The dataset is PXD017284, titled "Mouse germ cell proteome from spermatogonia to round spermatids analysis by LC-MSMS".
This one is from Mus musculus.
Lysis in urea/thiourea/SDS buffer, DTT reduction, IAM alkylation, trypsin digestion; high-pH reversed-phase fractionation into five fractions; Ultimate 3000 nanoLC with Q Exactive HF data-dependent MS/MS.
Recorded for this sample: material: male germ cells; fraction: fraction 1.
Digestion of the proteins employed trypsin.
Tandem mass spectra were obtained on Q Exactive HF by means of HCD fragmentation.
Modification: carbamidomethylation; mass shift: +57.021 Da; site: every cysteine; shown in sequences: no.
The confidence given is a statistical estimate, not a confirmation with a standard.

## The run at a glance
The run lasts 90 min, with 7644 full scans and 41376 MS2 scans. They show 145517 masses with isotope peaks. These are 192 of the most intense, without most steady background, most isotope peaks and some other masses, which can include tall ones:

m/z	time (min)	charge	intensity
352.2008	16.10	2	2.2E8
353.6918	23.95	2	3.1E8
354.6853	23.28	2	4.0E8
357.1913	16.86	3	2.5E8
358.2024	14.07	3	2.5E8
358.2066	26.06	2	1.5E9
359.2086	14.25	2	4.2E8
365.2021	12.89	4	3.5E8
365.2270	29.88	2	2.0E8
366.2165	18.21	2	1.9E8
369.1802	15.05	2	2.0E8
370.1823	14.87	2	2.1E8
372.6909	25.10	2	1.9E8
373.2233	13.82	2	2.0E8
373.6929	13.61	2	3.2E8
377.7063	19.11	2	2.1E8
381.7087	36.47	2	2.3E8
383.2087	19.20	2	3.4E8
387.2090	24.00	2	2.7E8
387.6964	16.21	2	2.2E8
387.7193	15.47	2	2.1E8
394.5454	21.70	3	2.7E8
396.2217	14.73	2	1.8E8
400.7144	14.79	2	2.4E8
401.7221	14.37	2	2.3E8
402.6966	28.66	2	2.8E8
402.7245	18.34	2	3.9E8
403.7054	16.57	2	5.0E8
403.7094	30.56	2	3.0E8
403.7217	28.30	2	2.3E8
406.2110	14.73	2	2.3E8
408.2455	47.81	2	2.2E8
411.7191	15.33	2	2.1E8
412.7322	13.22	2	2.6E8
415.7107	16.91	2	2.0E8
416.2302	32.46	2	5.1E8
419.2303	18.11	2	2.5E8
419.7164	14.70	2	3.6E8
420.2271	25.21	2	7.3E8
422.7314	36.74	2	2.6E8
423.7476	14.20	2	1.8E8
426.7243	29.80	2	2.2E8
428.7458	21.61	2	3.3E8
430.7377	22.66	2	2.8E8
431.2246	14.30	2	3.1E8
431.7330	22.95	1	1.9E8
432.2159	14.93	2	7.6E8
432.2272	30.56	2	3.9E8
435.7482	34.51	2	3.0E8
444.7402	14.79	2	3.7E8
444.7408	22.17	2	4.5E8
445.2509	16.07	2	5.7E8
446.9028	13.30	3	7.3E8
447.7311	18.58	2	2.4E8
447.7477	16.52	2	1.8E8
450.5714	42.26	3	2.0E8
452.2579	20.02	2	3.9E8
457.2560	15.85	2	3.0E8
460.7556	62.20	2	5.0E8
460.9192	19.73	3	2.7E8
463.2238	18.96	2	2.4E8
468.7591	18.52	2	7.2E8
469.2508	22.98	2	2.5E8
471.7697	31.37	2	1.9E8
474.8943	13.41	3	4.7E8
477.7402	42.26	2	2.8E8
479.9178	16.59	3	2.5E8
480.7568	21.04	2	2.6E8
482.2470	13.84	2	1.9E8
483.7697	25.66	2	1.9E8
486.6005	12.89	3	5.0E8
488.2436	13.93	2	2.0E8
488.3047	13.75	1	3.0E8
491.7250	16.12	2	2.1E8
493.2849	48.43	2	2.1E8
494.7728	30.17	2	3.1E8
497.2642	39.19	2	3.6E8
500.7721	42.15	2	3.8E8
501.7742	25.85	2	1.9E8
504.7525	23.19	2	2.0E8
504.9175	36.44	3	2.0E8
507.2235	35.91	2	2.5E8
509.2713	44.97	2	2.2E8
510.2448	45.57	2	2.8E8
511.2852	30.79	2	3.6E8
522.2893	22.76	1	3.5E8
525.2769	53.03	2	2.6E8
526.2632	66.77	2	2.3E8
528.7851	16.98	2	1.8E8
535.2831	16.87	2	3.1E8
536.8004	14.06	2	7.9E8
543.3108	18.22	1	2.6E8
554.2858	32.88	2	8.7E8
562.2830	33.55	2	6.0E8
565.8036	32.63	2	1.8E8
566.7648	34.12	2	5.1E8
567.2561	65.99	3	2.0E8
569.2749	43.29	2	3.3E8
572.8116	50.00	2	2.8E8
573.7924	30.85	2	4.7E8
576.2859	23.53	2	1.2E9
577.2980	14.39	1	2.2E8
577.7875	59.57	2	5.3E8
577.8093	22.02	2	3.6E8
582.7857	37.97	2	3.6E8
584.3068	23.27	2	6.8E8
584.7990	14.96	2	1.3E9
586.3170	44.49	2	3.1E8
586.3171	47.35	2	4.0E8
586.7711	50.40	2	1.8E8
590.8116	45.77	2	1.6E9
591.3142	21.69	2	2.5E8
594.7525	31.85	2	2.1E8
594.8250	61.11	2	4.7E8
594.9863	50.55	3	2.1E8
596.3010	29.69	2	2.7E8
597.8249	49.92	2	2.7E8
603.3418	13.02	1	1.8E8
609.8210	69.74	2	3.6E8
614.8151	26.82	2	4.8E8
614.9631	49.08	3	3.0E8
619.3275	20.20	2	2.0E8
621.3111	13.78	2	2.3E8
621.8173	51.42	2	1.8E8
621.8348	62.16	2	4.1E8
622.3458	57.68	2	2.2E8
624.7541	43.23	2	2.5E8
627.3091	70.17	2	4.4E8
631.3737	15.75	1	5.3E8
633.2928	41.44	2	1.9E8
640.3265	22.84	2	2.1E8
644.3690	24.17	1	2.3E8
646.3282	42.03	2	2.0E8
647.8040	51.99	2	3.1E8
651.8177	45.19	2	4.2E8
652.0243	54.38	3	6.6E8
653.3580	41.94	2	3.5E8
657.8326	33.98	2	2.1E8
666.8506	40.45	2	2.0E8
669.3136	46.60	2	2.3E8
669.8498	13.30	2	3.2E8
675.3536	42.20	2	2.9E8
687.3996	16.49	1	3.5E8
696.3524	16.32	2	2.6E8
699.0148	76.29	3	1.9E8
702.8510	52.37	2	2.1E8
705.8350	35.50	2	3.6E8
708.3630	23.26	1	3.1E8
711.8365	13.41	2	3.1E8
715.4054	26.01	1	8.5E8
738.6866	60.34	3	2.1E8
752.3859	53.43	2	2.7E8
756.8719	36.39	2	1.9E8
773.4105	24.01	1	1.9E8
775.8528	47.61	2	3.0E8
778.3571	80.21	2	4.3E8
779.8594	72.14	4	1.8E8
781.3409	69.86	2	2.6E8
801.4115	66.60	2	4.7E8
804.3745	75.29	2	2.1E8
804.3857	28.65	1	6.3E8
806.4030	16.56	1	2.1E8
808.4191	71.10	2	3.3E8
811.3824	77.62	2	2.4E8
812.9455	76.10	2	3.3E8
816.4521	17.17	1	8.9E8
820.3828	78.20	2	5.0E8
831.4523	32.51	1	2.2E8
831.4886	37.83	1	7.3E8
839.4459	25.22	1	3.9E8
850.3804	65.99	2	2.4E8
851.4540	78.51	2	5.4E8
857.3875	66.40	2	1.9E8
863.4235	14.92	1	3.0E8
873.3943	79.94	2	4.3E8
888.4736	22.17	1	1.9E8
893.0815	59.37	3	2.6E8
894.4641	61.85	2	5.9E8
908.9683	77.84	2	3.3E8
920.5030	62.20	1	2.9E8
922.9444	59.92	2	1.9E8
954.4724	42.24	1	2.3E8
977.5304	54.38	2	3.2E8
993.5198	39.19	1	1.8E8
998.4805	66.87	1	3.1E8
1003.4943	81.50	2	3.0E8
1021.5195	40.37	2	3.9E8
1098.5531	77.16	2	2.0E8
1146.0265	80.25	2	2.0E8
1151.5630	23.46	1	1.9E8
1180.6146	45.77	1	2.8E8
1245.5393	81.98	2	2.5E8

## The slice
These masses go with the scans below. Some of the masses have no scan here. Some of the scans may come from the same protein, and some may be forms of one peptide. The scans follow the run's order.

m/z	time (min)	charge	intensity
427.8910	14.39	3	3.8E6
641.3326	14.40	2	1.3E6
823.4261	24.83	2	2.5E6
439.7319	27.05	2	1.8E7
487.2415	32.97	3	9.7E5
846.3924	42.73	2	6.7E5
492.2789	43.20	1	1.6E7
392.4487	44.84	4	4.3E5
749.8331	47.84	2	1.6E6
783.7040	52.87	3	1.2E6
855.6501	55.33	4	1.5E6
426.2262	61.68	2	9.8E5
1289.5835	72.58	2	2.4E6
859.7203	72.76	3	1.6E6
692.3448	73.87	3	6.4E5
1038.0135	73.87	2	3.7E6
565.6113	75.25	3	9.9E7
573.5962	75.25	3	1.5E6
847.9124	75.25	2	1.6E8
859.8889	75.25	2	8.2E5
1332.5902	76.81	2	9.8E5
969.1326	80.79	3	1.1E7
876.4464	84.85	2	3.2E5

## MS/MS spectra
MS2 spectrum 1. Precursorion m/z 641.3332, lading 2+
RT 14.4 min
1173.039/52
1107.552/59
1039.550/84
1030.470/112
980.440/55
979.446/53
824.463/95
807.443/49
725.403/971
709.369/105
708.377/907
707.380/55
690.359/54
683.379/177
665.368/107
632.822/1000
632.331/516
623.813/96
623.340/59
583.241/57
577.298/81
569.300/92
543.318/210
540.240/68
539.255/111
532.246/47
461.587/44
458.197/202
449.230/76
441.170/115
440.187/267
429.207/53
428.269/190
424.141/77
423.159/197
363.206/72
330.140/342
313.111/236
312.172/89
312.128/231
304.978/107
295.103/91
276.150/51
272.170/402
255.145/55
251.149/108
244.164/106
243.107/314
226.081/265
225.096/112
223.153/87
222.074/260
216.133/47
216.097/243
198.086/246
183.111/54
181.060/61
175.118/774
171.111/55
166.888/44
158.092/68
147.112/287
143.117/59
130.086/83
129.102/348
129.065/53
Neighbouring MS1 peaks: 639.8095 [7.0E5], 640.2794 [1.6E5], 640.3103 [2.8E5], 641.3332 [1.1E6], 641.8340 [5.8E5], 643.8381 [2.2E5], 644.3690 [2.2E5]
Annotation: y1 +R (175.12) | y2 +P (272.17) | y3 +R (428.27) | y6 +PAE (725.40) | y6^2 (363.21) | y7 +V (824.46) | y9 +SQ (1039.55) | y10^2 +N (577.30) | b2 +QN (243.11) | b3 +S (330.14) | b4 +Q (458.20) | b10 (1107.55) | y1-NH3 (158.09) | y2-NH3 (255.15) | y6-H2O (707.38) | y6-NH3 (708.38) | y7-NH3 (807.44) | b2-H2O (225.10) | b2-NH3 (226.08) | b3-H2O (312.13) | b3-NH3 (313.11) | b4-H2O (440.19) | b4-NH3 (441.17) | b5-H2O (539.26) | b5-NH3 (540.24) | precursor-H2O^2 (632.33) | precursor-NH3^2 (632.82) | SQ-H2O internal (198.09) | SQ internal (216.10) | NSQV internal (429.21)
Peptide candidates:
- QNSQVPAERPR: 0.99
Source protein: Small ribosomal subunit protein mS29 (Dap3, Q9ER88)

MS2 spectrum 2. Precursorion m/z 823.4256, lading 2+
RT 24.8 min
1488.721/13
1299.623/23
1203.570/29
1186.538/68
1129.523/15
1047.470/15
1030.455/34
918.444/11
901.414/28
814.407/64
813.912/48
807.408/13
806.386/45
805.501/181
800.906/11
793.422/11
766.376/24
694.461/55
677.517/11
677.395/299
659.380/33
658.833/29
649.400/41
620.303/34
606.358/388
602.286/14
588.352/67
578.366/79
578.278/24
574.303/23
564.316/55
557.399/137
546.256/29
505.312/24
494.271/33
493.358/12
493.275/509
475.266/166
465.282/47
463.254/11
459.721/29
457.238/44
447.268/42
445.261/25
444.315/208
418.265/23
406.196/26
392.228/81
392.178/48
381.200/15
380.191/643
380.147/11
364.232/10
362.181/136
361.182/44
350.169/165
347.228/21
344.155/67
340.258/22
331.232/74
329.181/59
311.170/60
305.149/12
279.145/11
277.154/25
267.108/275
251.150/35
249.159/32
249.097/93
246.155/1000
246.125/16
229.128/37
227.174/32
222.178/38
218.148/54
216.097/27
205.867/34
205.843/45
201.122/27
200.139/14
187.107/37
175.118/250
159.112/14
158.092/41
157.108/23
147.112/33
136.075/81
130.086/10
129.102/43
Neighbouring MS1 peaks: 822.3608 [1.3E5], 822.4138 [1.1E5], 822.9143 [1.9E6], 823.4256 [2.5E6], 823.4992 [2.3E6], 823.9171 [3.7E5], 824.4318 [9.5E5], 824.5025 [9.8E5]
Annotation: none
Peptide candidates: none found

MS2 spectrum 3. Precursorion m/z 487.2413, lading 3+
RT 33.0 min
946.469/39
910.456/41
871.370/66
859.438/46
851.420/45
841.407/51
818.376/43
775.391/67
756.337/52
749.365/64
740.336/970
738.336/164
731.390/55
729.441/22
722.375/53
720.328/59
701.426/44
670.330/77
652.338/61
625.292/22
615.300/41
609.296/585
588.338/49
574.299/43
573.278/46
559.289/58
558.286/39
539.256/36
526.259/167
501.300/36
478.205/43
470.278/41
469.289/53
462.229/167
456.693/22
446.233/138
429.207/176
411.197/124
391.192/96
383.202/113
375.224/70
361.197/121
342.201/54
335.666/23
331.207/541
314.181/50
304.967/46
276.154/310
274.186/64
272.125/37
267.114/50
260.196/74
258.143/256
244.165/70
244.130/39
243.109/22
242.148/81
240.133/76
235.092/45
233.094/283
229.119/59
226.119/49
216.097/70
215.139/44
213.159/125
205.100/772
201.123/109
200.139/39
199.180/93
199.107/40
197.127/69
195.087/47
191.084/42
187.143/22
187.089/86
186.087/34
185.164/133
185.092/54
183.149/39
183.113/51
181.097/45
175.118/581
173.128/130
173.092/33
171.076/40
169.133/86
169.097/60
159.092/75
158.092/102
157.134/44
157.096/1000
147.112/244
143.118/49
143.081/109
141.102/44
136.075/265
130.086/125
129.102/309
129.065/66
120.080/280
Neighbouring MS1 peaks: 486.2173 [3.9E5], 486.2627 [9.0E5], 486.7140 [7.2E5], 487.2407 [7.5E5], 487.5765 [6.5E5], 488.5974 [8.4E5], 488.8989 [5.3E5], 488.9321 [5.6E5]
Annotation: y1 +R (175.12) | y3 +TD (391.19) | y4 +A (462.23) | y5 +F (609.30) | y6 +E (738.34) | b3 +KQG (314.18) | b4 +D (429.21) | b5 +P (526.26) | b7 +PV (722.38) | b8 +E (851.42) | y1-NH3 (158.09) | y6-H2O (720.33) | b2-NH3 (240.13) | b2-H2O^2 (120.08) | b4-H2O (411.20)
Peptide candidates:
- KQGDPPVEFATDR: 0.99
Source protein: 1-phosphatidylinositol 4,5-bisphosphate phosphodiesterase gamma-2 (Plcg2, Q8CIH5)

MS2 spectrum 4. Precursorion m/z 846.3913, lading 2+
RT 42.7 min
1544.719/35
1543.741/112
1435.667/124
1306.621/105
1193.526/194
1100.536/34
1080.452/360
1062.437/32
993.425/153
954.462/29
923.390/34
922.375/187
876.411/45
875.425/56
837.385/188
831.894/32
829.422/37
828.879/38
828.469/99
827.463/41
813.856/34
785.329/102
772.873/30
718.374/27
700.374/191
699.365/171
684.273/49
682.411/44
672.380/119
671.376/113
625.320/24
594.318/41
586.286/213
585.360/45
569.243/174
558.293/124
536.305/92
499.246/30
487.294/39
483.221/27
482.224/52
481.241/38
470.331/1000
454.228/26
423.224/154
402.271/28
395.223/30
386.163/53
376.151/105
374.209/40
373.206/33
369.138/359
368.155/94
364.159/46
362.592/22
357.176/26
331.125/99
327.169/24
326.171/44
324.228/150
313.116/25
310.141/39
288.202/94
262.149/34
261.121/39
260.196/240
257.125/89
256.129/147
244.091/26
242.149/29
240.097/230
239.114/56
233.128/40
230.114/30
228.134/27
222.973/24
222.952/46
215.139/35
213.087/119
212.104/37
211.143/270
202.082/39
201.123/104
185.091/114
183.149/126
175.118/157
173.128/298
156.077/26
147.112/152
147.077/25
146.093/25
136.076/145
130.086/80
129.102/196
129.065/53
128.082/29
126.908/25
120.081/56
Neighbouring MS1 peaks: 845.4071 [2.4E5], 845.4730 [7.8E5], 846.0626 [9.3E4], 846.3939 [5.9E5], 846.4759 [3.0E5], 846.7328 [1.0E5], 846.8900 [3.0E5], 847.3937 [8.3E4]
Annotation: y1 +R (175.12) | y2 +S (262.15) | y4 +FC (569.24) | y5 +D (684.27) | y6 +T (785.33) | y7 +H (922.38) | y8 +A (993.43) | y9 +S (1080.45) | y10 +L (1193.53) | y11 +L (1306.62) | y12 +E (1435.67) | b2 +QQ (257.13) | b3 +E (386.16) | b4 +L (499.25) | b6 +LS (699.37) | b8^2 +AH (454.23) | y9-H2O (1062.44) | b2-H2O (239.11) | b2-NH3 (240.10) | b3-H2O (368.16) | b3-NH3 (369.14) | b4-H2O (481.24) | b4-NH3 (482.22) | b5-H2O (594.32) | precursor-H2O^2 (837.39) | Imm-F (120.08)
Peptide candidates:
- QQELLSAHTDFCSR: 0.99
Source protein: E3 ubiquitin-protein ligase ZNF598 (Znf598, Q80YR4)

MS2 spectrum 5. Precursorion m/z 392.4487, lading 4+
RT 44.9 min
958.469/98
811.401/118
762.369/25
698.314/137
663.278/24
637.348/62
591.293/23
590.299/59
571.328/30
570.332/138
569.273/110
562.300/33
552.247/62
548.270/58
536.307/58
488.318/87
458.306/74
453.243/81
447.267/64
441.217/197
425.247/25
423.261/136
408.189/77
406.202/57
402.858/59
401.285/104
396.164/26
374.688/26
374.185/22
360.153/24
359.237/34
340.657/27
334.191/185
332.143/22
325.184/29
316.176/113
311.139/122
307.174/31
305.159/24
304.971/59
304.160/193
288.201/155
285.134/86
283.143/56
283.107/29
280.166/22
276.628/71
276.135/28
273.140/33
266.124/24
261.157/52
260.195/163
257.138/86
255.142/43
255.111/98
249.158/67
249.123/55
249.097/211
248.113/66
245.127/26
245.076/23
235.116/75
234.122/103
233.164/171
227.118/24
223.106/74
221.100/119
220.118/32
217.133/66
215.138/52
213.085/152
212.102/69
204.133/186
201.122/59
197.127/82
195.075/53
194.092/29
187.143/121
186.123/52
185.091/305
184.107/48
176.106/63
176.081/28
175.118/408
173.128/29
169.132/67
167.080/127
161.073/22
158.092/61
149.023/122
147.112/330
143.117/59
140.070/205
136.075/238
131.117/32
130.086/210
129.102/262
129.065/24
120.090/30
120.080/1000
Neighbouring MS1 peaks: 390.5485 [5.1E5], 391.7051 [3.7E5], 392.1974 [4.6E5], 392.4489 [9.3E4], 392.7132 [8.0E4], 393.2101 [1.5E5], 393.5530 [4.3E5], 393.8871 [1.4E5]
Annotation: y1 +R (175.12) | y2 +E (304.16) | y3 +H (441.22) | y4 +Q (569.27) | y5 +E (698.31) | y6 +L (811.40) | y6^2 (406.20) | y7 +F (958.47) | y8^2 +H (548.27) | y1-NH3 (158.09) | y4-NH3 (552.25) | y4-H2O^2 (276.14) | y4-NH3^2 (276.63) | y5-H2O^2 (340.66) | b2-H2O (212.10) | b2-NH3 (213.09) | b3-H2O (325.18) | b4-H2O (453.24) | b5-H2O (590.30) | Imm-F (120.08)
Peptide candidates:
- QTLQHFLEQHER via the M+1 peak: 0.99
Source protein: Pre-mRNA-processing factor 40 homolog B (Prpf40b, Q80W14)

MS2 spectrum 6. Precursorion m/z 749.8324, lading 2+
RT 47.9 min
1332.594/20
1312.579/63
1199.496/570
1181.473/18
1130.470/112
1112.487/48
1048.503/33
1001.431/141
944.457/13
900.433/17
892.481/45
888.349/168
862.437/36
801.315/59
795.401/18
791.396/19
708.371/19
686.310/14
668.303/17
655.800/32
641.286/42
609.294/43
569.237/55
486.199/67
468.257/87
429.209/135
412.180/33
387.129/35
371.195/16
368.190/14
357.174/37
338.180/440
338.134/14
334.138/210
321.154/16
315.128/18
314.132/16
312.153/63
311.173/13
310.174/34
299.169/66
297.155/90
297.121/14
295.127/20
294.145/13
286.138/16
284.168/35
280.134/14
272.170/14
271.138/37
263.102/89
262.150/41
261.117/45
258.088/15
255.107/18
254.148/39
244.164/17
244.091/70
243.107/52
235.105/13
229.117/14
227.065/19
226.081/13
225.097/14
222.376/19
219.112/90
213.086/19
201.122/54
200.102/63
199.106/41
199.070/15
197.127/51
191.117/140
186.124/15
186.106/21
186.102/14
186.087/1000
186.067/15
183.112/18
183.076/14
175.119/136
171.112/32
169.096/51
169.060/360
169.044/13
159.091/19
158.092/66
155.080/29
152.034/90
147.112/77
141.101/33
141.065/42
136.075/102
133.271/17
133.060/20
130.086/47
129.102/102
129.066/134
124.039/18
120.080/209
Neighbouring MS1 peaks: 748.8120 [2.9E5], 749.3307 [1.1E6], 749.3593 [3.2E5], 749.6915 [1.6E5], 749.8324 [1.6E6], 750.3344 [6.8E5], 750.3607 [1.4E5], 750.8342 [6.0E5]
Annotation: y1 +R (175.12) | y2 +S (262.15) | y5 +AFE (609.29) | y6 +V (708.37) | y10 (1112.49) | y12^2 +PT (655.80) | y1-NH3 (158.09) | y7-CH4SO (791.40) | y8-CH4SO (862.44) | y10-CH4SO (1048.50) | Imm-F (120.08)
Peptide candidates:
- GMPTGEAM[Oxidation]VAFESR: 0.90
Source protein: RNA-binding protein 12 (Rbm12, Q8R4X3)

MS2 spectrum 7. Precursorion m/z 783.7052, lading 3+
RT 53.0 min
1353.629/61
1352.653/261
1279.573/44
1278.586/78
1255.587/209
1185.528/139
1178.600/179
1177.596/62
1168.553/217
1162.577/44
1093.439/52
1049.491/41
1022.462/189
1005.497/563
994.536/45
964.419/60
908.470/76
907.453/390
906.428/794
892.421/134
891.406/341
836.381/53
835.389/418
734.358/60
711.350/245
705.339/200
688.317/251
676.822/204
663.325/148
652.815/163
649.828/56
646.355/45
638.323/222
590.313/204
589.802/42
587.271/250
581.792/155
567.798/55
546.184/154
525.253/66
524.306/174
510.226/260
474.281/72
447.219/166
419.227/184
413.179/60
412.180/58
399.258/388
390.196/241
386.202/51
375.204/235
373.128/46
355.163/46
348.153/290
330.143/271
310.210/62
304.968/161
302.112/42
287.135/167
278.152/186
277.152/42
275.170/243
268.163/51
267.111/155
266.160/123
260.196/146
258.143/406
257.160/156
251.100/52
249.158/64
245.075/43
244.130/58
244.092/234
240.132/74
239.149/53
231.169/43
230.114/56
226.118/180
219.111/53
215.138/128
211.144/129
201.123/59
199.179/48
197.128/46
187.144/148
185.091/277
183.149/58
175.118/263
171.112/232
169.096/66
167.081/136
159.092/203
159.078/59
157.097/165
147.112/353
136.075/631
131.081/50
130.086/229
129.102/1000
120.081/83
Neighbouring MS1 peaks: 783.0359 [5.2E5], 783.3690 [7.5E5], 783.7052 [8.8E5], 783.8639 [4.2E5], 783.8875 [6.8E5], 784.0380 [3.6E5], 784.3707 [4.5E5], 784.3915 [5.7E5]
Annotation: y1 +K (147.11) | y2 +Q (275.17) | y3 +D (390.20) | y5 +SI (590.31) | y6 +D (705.34) | y7 +W (891.41) | y8 +M (1022.46) | y9 +Y (1185.53) | b2 +KD (244.13) | b4 +EH (510.23) | b5 +K (638.32) | b9 (1049.49) | b9^2 (525.25) | b10 +L (1162.58) | b10^2 (581.79) | b11^2 +Y (663.33) | y1-H2O (129.10) | y1-NH3 (130.09) | y2-H2O (257.16) | y2-NH3 (258.14) | y6-NH3 (688.32) | b2-H2O (226.12) | b3-H2O (355.16) | PQGE internal (412.18) | Imm-Y (136.08) | Imm-W (159.09)
Peptide candidates:
- KDEHKPQGELYMWDSIDQK via the M+2 peak: 0.99
Source protein: 1-phosphatidylinositol 4,5-bisphosphate phosphodiesterase gamma-2 (Plcg2, Q8CIH5)

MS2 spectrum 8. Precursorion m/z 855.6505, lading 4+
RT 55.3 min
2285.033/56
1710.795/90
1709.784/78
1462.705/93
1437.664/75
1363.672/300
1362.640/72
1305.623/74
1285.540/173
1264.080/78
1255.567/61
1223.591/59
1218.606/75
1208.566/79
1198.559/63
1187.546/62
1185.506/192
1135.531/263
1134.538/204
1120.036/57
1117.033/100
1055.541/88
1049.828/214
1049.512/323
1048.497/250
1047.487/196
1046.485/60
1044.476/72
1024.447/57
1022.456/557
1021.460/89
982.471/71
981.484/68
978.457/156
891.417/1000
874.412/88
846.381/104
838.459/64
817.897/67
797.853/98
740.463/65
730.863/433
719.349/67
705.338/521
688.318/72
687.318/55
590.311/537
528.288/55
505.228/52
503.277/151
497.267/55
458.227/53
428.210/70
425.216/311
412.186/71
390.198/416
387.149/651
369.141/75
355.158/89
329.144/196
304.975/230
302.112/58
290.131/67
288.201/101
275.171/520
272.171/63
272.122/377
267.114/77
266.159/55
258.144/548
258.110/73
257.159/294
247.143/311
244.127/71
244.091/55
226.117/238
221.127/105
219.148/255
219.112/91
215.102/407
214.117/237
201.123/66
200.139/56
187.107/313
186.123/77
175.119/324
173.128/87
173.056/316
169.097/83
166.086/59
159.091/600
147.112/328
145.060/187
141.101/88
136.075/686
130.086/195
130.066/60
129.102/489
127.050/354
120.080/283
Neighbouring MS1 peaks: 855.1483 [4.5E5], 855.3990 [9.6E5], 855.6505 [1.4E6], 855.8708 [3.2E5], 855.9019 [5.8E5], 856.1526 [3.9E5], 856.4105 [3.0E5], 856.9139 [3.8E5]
Annotation: y1 +K (147.11) | y2 +Q (275.17) | y3 +D (390.20) | y4 +I (503.28) | y5 +S (590.31) | y6 +D (705.34) | y7 +W (891.42) | y8 +M (1022.46) | y9 +Y (1185.51) | y14 (1709.78) | y26^3 (1049.51) | b2 +GD (173.06) | b3 +V (272.12) | b4 +D (387.15) | b20^2 (1117.03) | b21^2 +Y (1198.56) | b22^2 +M (1264.08) | b27^3 (1048.50) | y1-H2O (129.10) | y1-NH3 (130.09) | y2-H2O (257.16) | y2-NH3 (258.14) | y6-H2O (687.32) | y6-NH3 (688.32) | y13-H2O^2 (797.85) | b4-H2O (369.14) | b15-NH3^2 (846.38) | b22-NH3^2 (1255.57) | a2 (145.06) | a3 (244.13) | SI-CO internal (173.13) | VN-CO internal (186.12) | DV-CO internal (187.11) | SI internal (201.12) | VN internal (214.12) | DV internal (215.10) | PQ internal (226.12) | DQ internal (244.09) | HK internal (266.16) | WD internal (302.11) | DVN internal (329.14) | VDVN internal (428.21) | Imm-Y (136.08) | Imm-W (159.09) | y14+i (1710.80)
Peptide candidates:
- GDVDVNVEDKKDEHKPQGELYMWDSIDQK via the M+2 peak: 0.90
Source protein: 1-phosphatidylinositol 4,5-bisphosphate phosphodiesterase gamma-2 (Plcg2, Q8CIH5)

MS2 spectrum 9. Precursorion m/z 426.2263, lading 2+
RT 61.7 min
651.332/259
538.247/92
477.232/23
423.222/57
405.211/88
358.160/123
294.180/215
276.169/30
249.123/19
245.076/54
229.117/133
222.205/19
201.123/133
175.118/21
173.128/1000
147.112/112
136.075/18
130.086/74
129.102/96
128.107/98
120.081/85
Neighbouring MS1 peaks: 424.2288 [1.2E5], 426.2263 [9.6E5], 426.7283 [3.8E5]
Annotation: y1 +K (147.11) | y2 +F (294.18) | y3 +E (423.22) | y4 +D (538.25) | y5 +L (651.33) | b2 +SI (201.12) | y1-H2O (129.10) | y1-NH3 (130.09) | y2-H2O (276.17) | y3-H2O (405.21) | a2 (173.13) | LD internal (229.12) | DE internal (245.08) | LDE internal (358.16) | Imm-F (120.08)
Peptide candidates:
- SILDEFK: 0.95
Source protein: 1-phosphatidylinositol 4,5-bisphosphate phosphodiesterase gamma-2 (Plcg2, Q8CIH5)

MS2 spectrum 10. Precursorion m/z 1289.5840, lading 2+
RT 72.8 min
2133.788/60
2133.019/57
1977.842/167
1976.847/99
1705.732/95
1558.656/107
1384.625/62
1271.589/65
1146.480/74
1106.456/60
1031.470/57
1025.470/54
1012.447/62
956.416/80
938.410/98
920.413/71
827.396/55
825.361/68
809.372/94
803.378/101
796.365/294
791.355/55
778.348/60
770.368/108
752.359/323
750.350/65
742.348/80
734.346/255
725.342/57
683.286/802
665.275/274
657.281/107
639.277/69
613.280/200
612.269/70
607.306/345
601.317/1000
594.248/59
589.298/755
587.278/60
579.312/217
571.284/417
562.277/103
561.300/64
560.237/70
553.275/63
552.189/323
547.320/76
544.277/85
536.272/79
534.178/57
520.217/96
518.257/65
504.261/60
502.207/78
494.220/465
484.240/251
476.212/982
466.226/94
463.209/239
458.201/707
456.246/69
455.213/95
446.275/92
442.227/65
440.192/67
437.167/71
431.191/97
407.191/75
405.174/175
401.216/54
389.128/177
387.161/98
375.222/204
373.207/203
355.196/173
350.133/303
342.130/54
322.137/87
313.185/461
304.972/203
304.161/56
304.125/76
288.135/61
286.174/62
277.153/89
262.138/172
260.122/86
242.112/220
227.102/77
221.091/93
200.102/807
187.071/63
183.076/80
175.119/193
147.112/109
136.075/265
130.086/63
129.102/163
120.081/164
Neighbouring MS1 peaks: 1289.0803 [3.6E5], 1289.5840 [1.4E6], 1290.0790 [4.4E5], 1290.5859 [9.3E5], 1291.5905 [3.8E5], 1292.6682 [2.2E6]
Annotation: y1 +K (147.11) | y2 +D (262.14) | y3 +L (375.22) | y4 +E (504.26) | y5 +P (601.32) | y7 +SD (803.38) | y9 +LD (1031.47) | y12 +HTD (1384.63) | y14 +SS (1558.66) | y15 +F (1705.73) | b2 +AQ (200.10) | b3 +I (313.19) | b18 (1976.85) | y1-H2O (129.10) | y1-NH3 (130.09) | b2-NH3 (183.08) | b6-H2O (612.27) | FSS-H2O internal (304.13) | FSS internal (322.14) | DPE internal (342.13) | IMAD internal (431.19) | DPEL internal (455.21) | Imm-F (120.08) | b18+i (1977.84)
Peptide candidates:
- AQIMADELFSSHTDLDSDPELDK via the M+1 peak: 0.99
Source protein: Nuclear pore complex protein Nup133 (Nup133, Q8R0G9)

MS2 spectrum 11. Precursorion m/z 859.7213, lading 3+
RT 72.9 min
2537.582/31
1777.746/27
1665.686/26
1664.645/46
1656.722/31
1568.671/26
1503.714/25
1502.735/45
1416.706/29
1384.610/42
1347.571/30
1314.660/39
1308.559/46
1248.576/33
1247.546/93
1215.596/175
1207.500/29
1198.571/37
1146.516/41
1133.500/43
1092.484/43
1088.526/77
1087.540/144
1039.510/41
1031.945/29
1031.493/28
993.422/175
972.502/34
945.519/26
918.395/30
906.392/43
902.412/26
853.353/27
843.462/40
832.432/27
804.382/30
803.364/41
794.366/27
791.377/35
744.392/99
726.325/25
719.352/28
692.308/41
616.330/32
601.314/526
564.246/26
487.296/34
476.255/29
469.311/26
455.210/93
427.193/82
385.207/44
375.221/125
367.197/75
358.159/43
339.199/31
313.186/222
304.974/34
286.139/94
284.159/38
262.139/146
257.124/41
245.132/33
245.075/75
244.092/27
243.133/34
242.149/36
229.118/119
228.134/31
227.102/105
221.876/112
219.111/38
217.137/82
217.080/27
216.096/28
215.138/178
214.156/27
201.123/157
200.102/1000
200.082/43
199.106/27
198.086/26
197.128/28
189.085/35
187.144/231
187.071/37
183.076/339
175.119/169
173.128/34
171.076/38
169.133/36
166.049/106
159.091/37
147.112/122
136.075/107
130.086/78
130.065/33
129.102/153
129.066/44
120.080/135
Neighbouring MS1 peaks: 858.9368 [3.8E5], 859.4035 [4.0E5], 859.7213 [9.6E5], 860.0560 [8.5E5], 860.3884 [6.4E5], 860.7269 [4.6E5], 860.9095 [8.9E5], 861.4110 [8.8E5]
Annotation: y1 +K (147.11) | y2 +D (262.14) | y3 +L (375.22) | y5 +PE (601.31) | y7 +SD (803.36) | y8 +D (918.40) | y9 +L (1031.49) | y10 +D (1146.52) | y11 +T (1247.55) | y12 +H (1384.61) | y18^2 (1031.95) | b2 +AQ (200.10) | b3 +I (313.19) | y1-H2O (129.10) | y1-NH3 (130.09) | b2-NH3 (183.08) | b4-NH3 (427.19) | b10-H2O (1088.53) | b22-NH3^2 (1207.50) | AD internal (187.07) | TD-CO internal (189.09) | PE-CO internal (199.11) | DL-CO internal (201.12) | QI-CO internal (214.16) | EL-CO internal (215.14) | TD internal (217.08) | IM-CO internal (217.14) | PE internal (227.10) | DL internal (229.12) | QI internal (242.15) | EL internal (243.13) | DE internal (245.08) | IM internal (245.13) | DEL internal (358.16) | DPEL internal (455.21) | Imm-F (120.08)
Peptide candidates:
- AQIMADELFSSHTDLDSDPELDK: 0.99
Source protein: Nuclear pore complex protein Nup133 (Nup133, Q8R0G9)

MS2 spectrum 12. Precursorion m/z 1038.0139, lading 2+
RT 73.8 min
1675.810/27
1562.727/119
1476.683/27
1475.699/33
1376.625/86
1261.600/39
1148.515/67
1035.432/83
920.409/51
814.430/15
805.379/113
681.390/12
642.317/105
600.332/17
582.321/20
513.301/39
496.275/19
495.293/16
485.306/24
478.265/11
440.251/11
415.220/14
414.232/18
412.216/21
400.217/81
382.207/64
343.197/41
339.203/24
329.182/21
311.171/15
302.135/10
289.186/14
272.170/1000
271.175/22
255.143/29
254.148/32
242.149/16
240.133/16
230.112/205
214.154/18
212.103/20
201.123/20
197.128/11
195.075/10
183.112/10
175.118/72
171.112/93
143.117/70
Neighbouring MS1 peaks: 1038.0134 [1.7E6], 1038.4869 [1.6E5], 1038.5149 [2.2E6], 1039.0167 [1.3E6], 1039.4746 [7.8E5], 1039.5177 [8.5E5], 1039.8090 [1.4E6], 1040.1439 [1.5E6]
Annotation: y1 +R (175.12) | y2 +P (272.17) | y6 (642.32) | y7 +Y (805.38) | y8 +D (920.41) | y9 +D (1035.43) | y10 +I (1148.52) | y11 +L (1261.60) | y12 +D (1376.63) | y13 +V (1475.70) | y14 +S (1562.73) | y15 +I (1675.81) | b2 +AV (171.11) | b4 +TQ (400.22) | b5 +I (513.30) | b6 +S (600.33) | b8 +VD (814.43) | y2-NH3 (255.14) | b3-H2O (254.15) | b4-H2O (382.21) | b5-H2O (495.29) | b5-NH3 (496.28) | b6-H2O (582.32) | b7-H2O (681.39) | a2 (143.12) | a5 (485.31) | VT-H2O internal (183.11) | VT internal (201.12) | TQ-H2O internal (212.10) | QI-CO internal (214.15) | TQ internal (230.11) | QI internal (242.15) | SVD internal (302.14) | VTQ-H2O internal (311.17) | VTQ internal (329.18) | TQI internal (343.20) | ISVD internal (415.22)
Peptide candidates:
- AVTQISVDLIDDYPASDPR: 0.99
Source protein: Nuclear pore complex protein Nup133 (Nup133, Q8R0G9)

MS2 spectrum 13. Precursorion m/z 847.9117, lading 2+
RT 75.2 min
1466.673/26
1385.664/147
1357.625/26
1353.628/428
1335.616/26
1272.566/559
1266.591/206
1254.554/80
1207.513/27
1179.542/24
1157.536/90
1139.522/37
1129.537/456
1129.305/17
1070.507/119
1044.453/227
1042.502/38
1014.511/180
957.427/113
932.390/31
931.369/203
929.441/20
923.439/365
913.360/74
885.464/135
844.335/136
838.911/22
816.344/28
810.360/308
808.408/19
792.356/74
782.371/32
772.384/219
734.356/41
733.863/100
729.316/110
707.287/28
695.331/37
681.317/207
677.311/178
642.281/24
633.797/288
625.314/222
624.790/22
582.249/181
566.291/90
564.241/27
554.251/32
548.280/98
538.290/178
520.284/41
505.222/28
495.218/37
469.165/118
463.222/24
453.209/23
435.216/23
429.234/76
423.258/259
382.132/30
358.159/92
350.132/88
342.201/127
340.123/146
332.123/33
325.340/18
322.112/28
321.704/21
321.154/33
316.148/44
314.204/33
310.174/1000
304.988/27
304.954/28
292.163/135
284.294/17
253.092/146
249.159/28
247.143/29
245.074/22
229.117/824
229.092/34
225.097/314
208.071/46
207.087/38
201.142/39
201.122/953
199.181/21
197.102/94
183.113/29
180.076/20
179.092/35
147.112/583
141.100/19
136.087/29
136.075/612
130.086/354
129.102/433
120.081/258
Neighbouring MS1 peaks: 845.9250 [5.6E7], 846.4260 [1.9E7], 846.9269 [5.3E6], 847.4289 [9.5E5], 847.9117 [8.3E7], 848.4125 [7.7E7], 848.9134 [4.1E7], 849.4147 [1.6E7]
Annotation: y1 +K (147.11) | y2 +Y (310.17) | y3 +I (423.26) | y4 +D (538.29) | y5 +S (625.31) | y6 +F (772.38) | y7 +L (885.46) | y8 +E (1014.51) | y9 +D (1129.54) | y10 +H (1266.59) | y10^2 (633.80) | y11 +S (1353.63) | y11^2 (677.31) | y12^2 +I (733.86) | b2 +DL (229.12) | b3 +I (342.20) | b4 +S (429.23) | b5 +H (566.29) | b6 +D (681.32) | b7 +E (810.36) | b8 +L (923.44) | b9 +F (1070.51) | b10 +S (1157.54) | b11 +D (1272.57) | b12 +I (1385.66) | y1-H2O (129.10) | y1-NH3 (130.09) | y2-H2O (292.16) | y10-H2O^2 (624.79) | y11-H2O (1335.62) | b5-H2O (548.28) | b7-H2O (792.36) | b10-H2O (1139.52) | b11-H2O (1254.55) | a2 (201.12) | a3 (314.20) | precursor-H2O^2 (838.91) | SH-CO internal (197.10) | SH-H2O internal (207.09) | SH internal (225.10) | DE internal (245.07) | HD internal (253.09) | SDI internal (316.15) | SHD-H2O internal (322.11) | FSD-H2O internal (332.12) | SHD internal (340.12) | FSD internal (350.13) | DEL internal (358.16) | HDE internal (382.13) | ISHD internal (453.21) | SHDE internal (469.17) | HDEL internal (495.22) | Imm-F (120.08) | Imm-Y (136.08)
Peptide candidates:
- DLISHDELFSDIYK: 0.99
Source protein: Translationally-controlled tumor protein (Tpt1, P63028)

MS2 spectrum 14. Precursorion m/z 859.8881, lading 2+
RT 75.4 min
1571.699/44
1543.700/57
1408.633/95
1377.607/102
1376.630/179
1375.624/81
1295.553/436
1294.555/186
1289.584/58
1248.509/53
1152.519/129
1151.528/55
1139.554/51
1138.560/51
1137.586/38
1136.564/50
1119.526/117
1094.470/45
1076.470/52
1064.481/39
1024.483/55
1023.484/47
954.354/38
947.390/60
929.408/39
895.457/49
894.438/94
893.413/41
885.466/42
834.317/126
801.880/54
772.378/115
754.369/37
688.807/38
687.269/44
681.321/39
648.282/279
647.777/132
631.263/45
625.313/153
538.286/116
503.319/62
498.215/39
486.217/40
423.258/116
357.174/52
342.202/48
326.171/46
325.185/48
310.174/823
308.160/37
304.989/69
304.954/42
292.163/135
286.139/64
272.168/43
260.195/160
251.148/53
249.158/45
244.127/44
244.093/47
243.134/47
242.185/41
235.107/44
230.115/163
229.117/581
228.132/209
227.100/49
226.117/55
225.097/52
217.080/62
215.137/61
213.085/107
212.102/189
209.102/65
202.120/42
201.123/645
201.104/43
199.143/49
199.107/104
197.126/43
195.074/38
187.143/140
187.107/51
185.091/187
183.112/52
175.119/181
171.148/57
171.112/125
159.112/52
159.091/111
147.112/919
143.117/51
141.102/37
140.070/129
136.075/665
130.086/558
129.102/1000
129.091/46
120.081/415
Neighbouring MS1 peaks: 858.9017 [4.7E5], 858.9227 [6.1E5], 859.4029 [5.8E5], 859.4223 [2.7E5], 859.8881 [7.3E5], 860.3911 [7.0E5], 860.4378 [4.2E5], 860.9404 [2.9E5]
Against scan 13, this peptide measures about 23.95 Da heavier. The peaks in common include that scan's b6, y1, y2, y3, y4, y5, y6 and y7. Moved by the same mass: scan 13's b7 to 834.32, b8 to 947.39, b9 to 1094.47.
Annotation: y1 +K (147.11) | y2 +Y (310.17) | y3 +I (423.26) | y4 +D (538.29) | y5 +S (625.31) | y6 +F (772.38) | y7 +L (885.47) | b2 +DL (229.12) | b3 +I (342.20) | b6 +SHD (681.32) | b7 +E[Cation:Al] (834.32) | b8 +L (947.39) | b9 +F (1094.47) | y1-H2O (129.10) | y1-NH3 (130.09) | y2-H2O (292.16) | y6-H2O (754.37) | b9-H2O (1076.47) | a2 (201.12) | SH internal (225.10) | FS internal (235.11) | Imm-F (120.08) | Imm-Y (136.08)
Peptide candidates:
- DLISHDELFSDIYK, carrying an aluminium ion in place of three protons (+23.958 Da) at an undetermined site: 0.90
Source protein: Translationally-controlled tumor protein (Tpt1, P63028)

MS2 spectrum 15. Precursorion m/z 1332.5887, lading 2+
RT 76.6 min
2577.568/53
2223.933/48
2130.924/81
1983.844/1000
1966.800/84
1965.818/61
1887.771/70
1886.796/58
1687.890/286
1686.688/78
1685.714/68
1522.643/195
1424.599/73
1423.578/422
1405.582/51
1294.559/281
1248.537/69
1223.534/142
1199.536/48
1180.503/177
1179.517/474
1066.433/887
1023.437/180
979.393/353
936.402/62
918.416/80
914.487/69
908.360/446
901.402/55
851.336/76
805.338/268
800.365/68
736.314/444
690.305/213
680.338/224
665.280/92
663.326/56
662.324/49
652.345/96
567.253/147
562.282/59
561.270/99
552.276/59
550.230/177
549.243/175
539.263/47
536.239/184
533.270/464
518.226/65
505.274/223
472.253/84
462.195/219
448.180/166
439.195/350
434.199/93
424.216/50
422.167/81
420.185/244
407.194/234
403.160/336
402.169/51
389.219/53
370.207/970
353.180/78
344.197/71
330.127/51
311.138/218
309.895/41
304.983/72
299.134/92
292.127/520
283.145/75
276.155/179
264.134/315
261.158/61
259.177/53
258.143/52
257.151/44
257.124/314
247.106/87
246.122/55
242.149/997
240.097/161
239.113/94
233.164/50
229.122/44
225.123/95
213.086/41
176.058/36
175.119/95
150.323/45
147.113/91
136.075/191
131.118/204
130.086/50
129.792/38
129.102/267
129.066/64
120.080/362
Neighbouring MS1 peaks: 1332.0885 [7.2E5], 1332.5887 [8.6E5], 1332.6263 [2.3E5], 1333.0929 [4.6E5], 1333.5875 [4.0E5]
Annotation: y1 +K (147.11) | y2 +E (276.16) | y3 +M (407.19) | y4 +E (536.24) | y5 +E (665.28) | y6 +A (736.31) | y7 +D (851.34) | y8 +G (908.36) | y9 +A (979.39) | y10 +S (1066.43) | y11 +I (1179.52) | y12 +D (1294.56) | y13 +E (1423.58) | y14 +V (1522.64) | y15 +Y (1685.71) | y17 +SN (1886.80) | y18 +P (1983.84) | y19 +F (2130.92) | b2 +IQ (242.15) | b3 +Q (370.21) | b4 +Y (533.27) | b5 +F (680.34) | y1-H2O (129.10) | y1-NH3 (130.09) | y2-H2O (258.14) | y4-H2O (518.23) | y13-H2O (1405.58) | y18-H2O (1965.82) | y18-NH3 (1966.80) | b2-NH3 (225.12) | b3-NH3 (353.18) | b5-H2O (662.32) | a4 (505.27) | a5 (652.35) | AG internal (129.07) | QQ internal (257.12) | QY-CO internal (264.13) | YF-CO internal (283.15) | QY internal (292.13) | PSN internal (299.13) | YF internal (311.14) | AEE internal (330.13) | QQY internal (420.19) | QYF internal (439.20) | PSNY internal (462.20) | QQYF internal (567.25) | PSNYVE internal (690.31) | Imm-F (120.08) | Imm-Y (136.08) | b5-H2O+i (663.33)
Peptide candidates:
- IQQYFPSNYVEDISAGDAEEMEK via the M+1 peak: 0.99
Source protein: 1-phosphatidylinositol 4,5-bisphosphate phosphodiesterase gamma-2 (Plcg2, Q8CIH5)

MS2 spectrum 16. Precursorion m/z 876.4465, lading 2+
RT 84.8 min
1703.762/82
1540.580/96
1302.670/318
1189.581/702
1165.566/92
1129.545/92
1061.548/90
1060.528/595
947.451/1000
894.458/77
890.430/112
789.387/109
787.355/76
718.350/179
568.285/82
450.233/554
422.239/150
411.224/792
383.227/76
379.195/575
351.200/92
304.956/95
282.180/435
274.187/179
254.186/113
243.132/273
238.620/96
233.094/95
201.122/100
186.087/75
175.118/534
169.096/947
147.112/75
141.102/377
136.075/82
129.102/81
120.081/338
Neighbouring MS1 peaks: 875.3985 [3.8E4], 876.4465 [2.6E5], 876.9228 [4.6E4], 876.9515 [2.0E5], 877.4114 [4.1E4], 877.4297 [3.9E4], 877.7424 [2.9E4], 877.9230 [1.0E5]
Annotation: y1 +R (175.12) | y2 +V (274.19) | y5 +WEE (718.35) | y6 +A (789.39) | y7 +T (890.43) | y8 +G (947.45) | y9 +L (1060.53) | y10 +E (1189.58) | y11 +L (1302.67) | b4 (379.20) | b5 +A (450.23) | a4 (351.20) | a5 (422.24) | PA-CO internal (141.10) | PA internal (169.10) | LE internal (243.13) | PAL internal (282.18) | PALE internal (411.22)
Peptide candidates:
- [Gln->pyro-Glu]-QAVPALELGTAWEEVR: 0.98
Source protein: Pre-mRNA-processing factor 40 homolog B (Prpf40b, Q80W14)

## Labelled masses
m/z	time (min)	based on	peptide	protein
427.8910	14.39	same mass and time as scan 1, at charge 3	QNSQVPAERPR	Dap3
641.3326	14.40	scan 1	QNSQVPAERPR	Dap3
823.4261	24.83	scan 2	unassigned	-
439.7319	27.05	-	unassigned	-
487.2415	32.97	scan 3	KQGDPPVEFATDR	Plcg2
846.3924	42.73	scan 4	QQELLSAHTDFCSR	Znf598
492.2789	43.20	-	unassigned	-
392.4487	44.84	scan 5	QTLQHFLEQHER via the M+1 peak	Prpf40b
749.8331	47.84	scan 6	GMPTGEAM[Oxidation]VAFESR	Rbm12
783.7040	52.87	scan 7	KDEHKPQGELYMWDSIDQK via the M+2 peak	Plcg2
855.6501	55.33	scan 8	GDVDVNVEDKKDEHKPQGELYMWDSIDQK via the M+2 peak	Plcg2
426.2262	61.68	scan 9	SILDEFK	Plcg2
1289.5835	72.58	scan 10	AQIMADELFSSHTDLDSDPELDK via the M+1 peak	Nup133
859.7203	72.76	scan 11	AQIMADELFSSHTDLDSDPELDK	Nup133
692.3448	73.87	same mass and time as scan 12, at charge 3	AVTQISVDLIDDYPASDPR	Nup133
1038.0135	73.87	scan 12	AVTQISVDLIDDYPASDPR	Nup133
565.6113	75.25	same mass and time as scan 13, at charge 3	DLISHDELFSDIYK	Tpt1
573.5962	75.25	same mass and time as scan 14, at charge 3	DLISHDELFSDIYK with an aluminium ion in place of three protons (+23.958 Da) (unlocalised)	Tpt1
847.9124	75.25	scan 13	DLISHDELFSDIYK	Tpt1
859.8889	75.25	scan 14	DLISHDELFSDIYK and an aluminium ion in place of three protons (+23.958 Da), position not fixed by the fragments	Tpt1
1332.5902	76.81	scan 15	IQQYFPSNYVEDISAGDAEEMEK via the M+1 peak	Plcg2
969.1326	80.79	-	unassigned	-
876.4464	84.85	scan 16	[Gln->pyro-Glu]-QAVPALELGTAWEEVR	Prpf40b

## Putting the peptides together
- Scans 3, 7, 8, 9 and 15: 5 peptides of 1-phosphatidylinositol 4,5-bisphosphate phosphodiesterase gamma-2 (Plcg2, Q8CIH5). These scans cover residues 216-222, 462-490, 815-837 and 880-892 of its 1265 residues.
- Scans 5 and 16: 2 peptides of Pre-mRNA-processing factor 40 homolog B (Prpf40b, Q80W14). These scans cover residues 348-359 and 639-654 of its 870 residues.
- Scans 10, 11 and 12: 2 peptides of Nuclear pore complex protein Nup133 (Nup133, Q8R0G9). These scans cover residues 536-577 of its 1155 residues.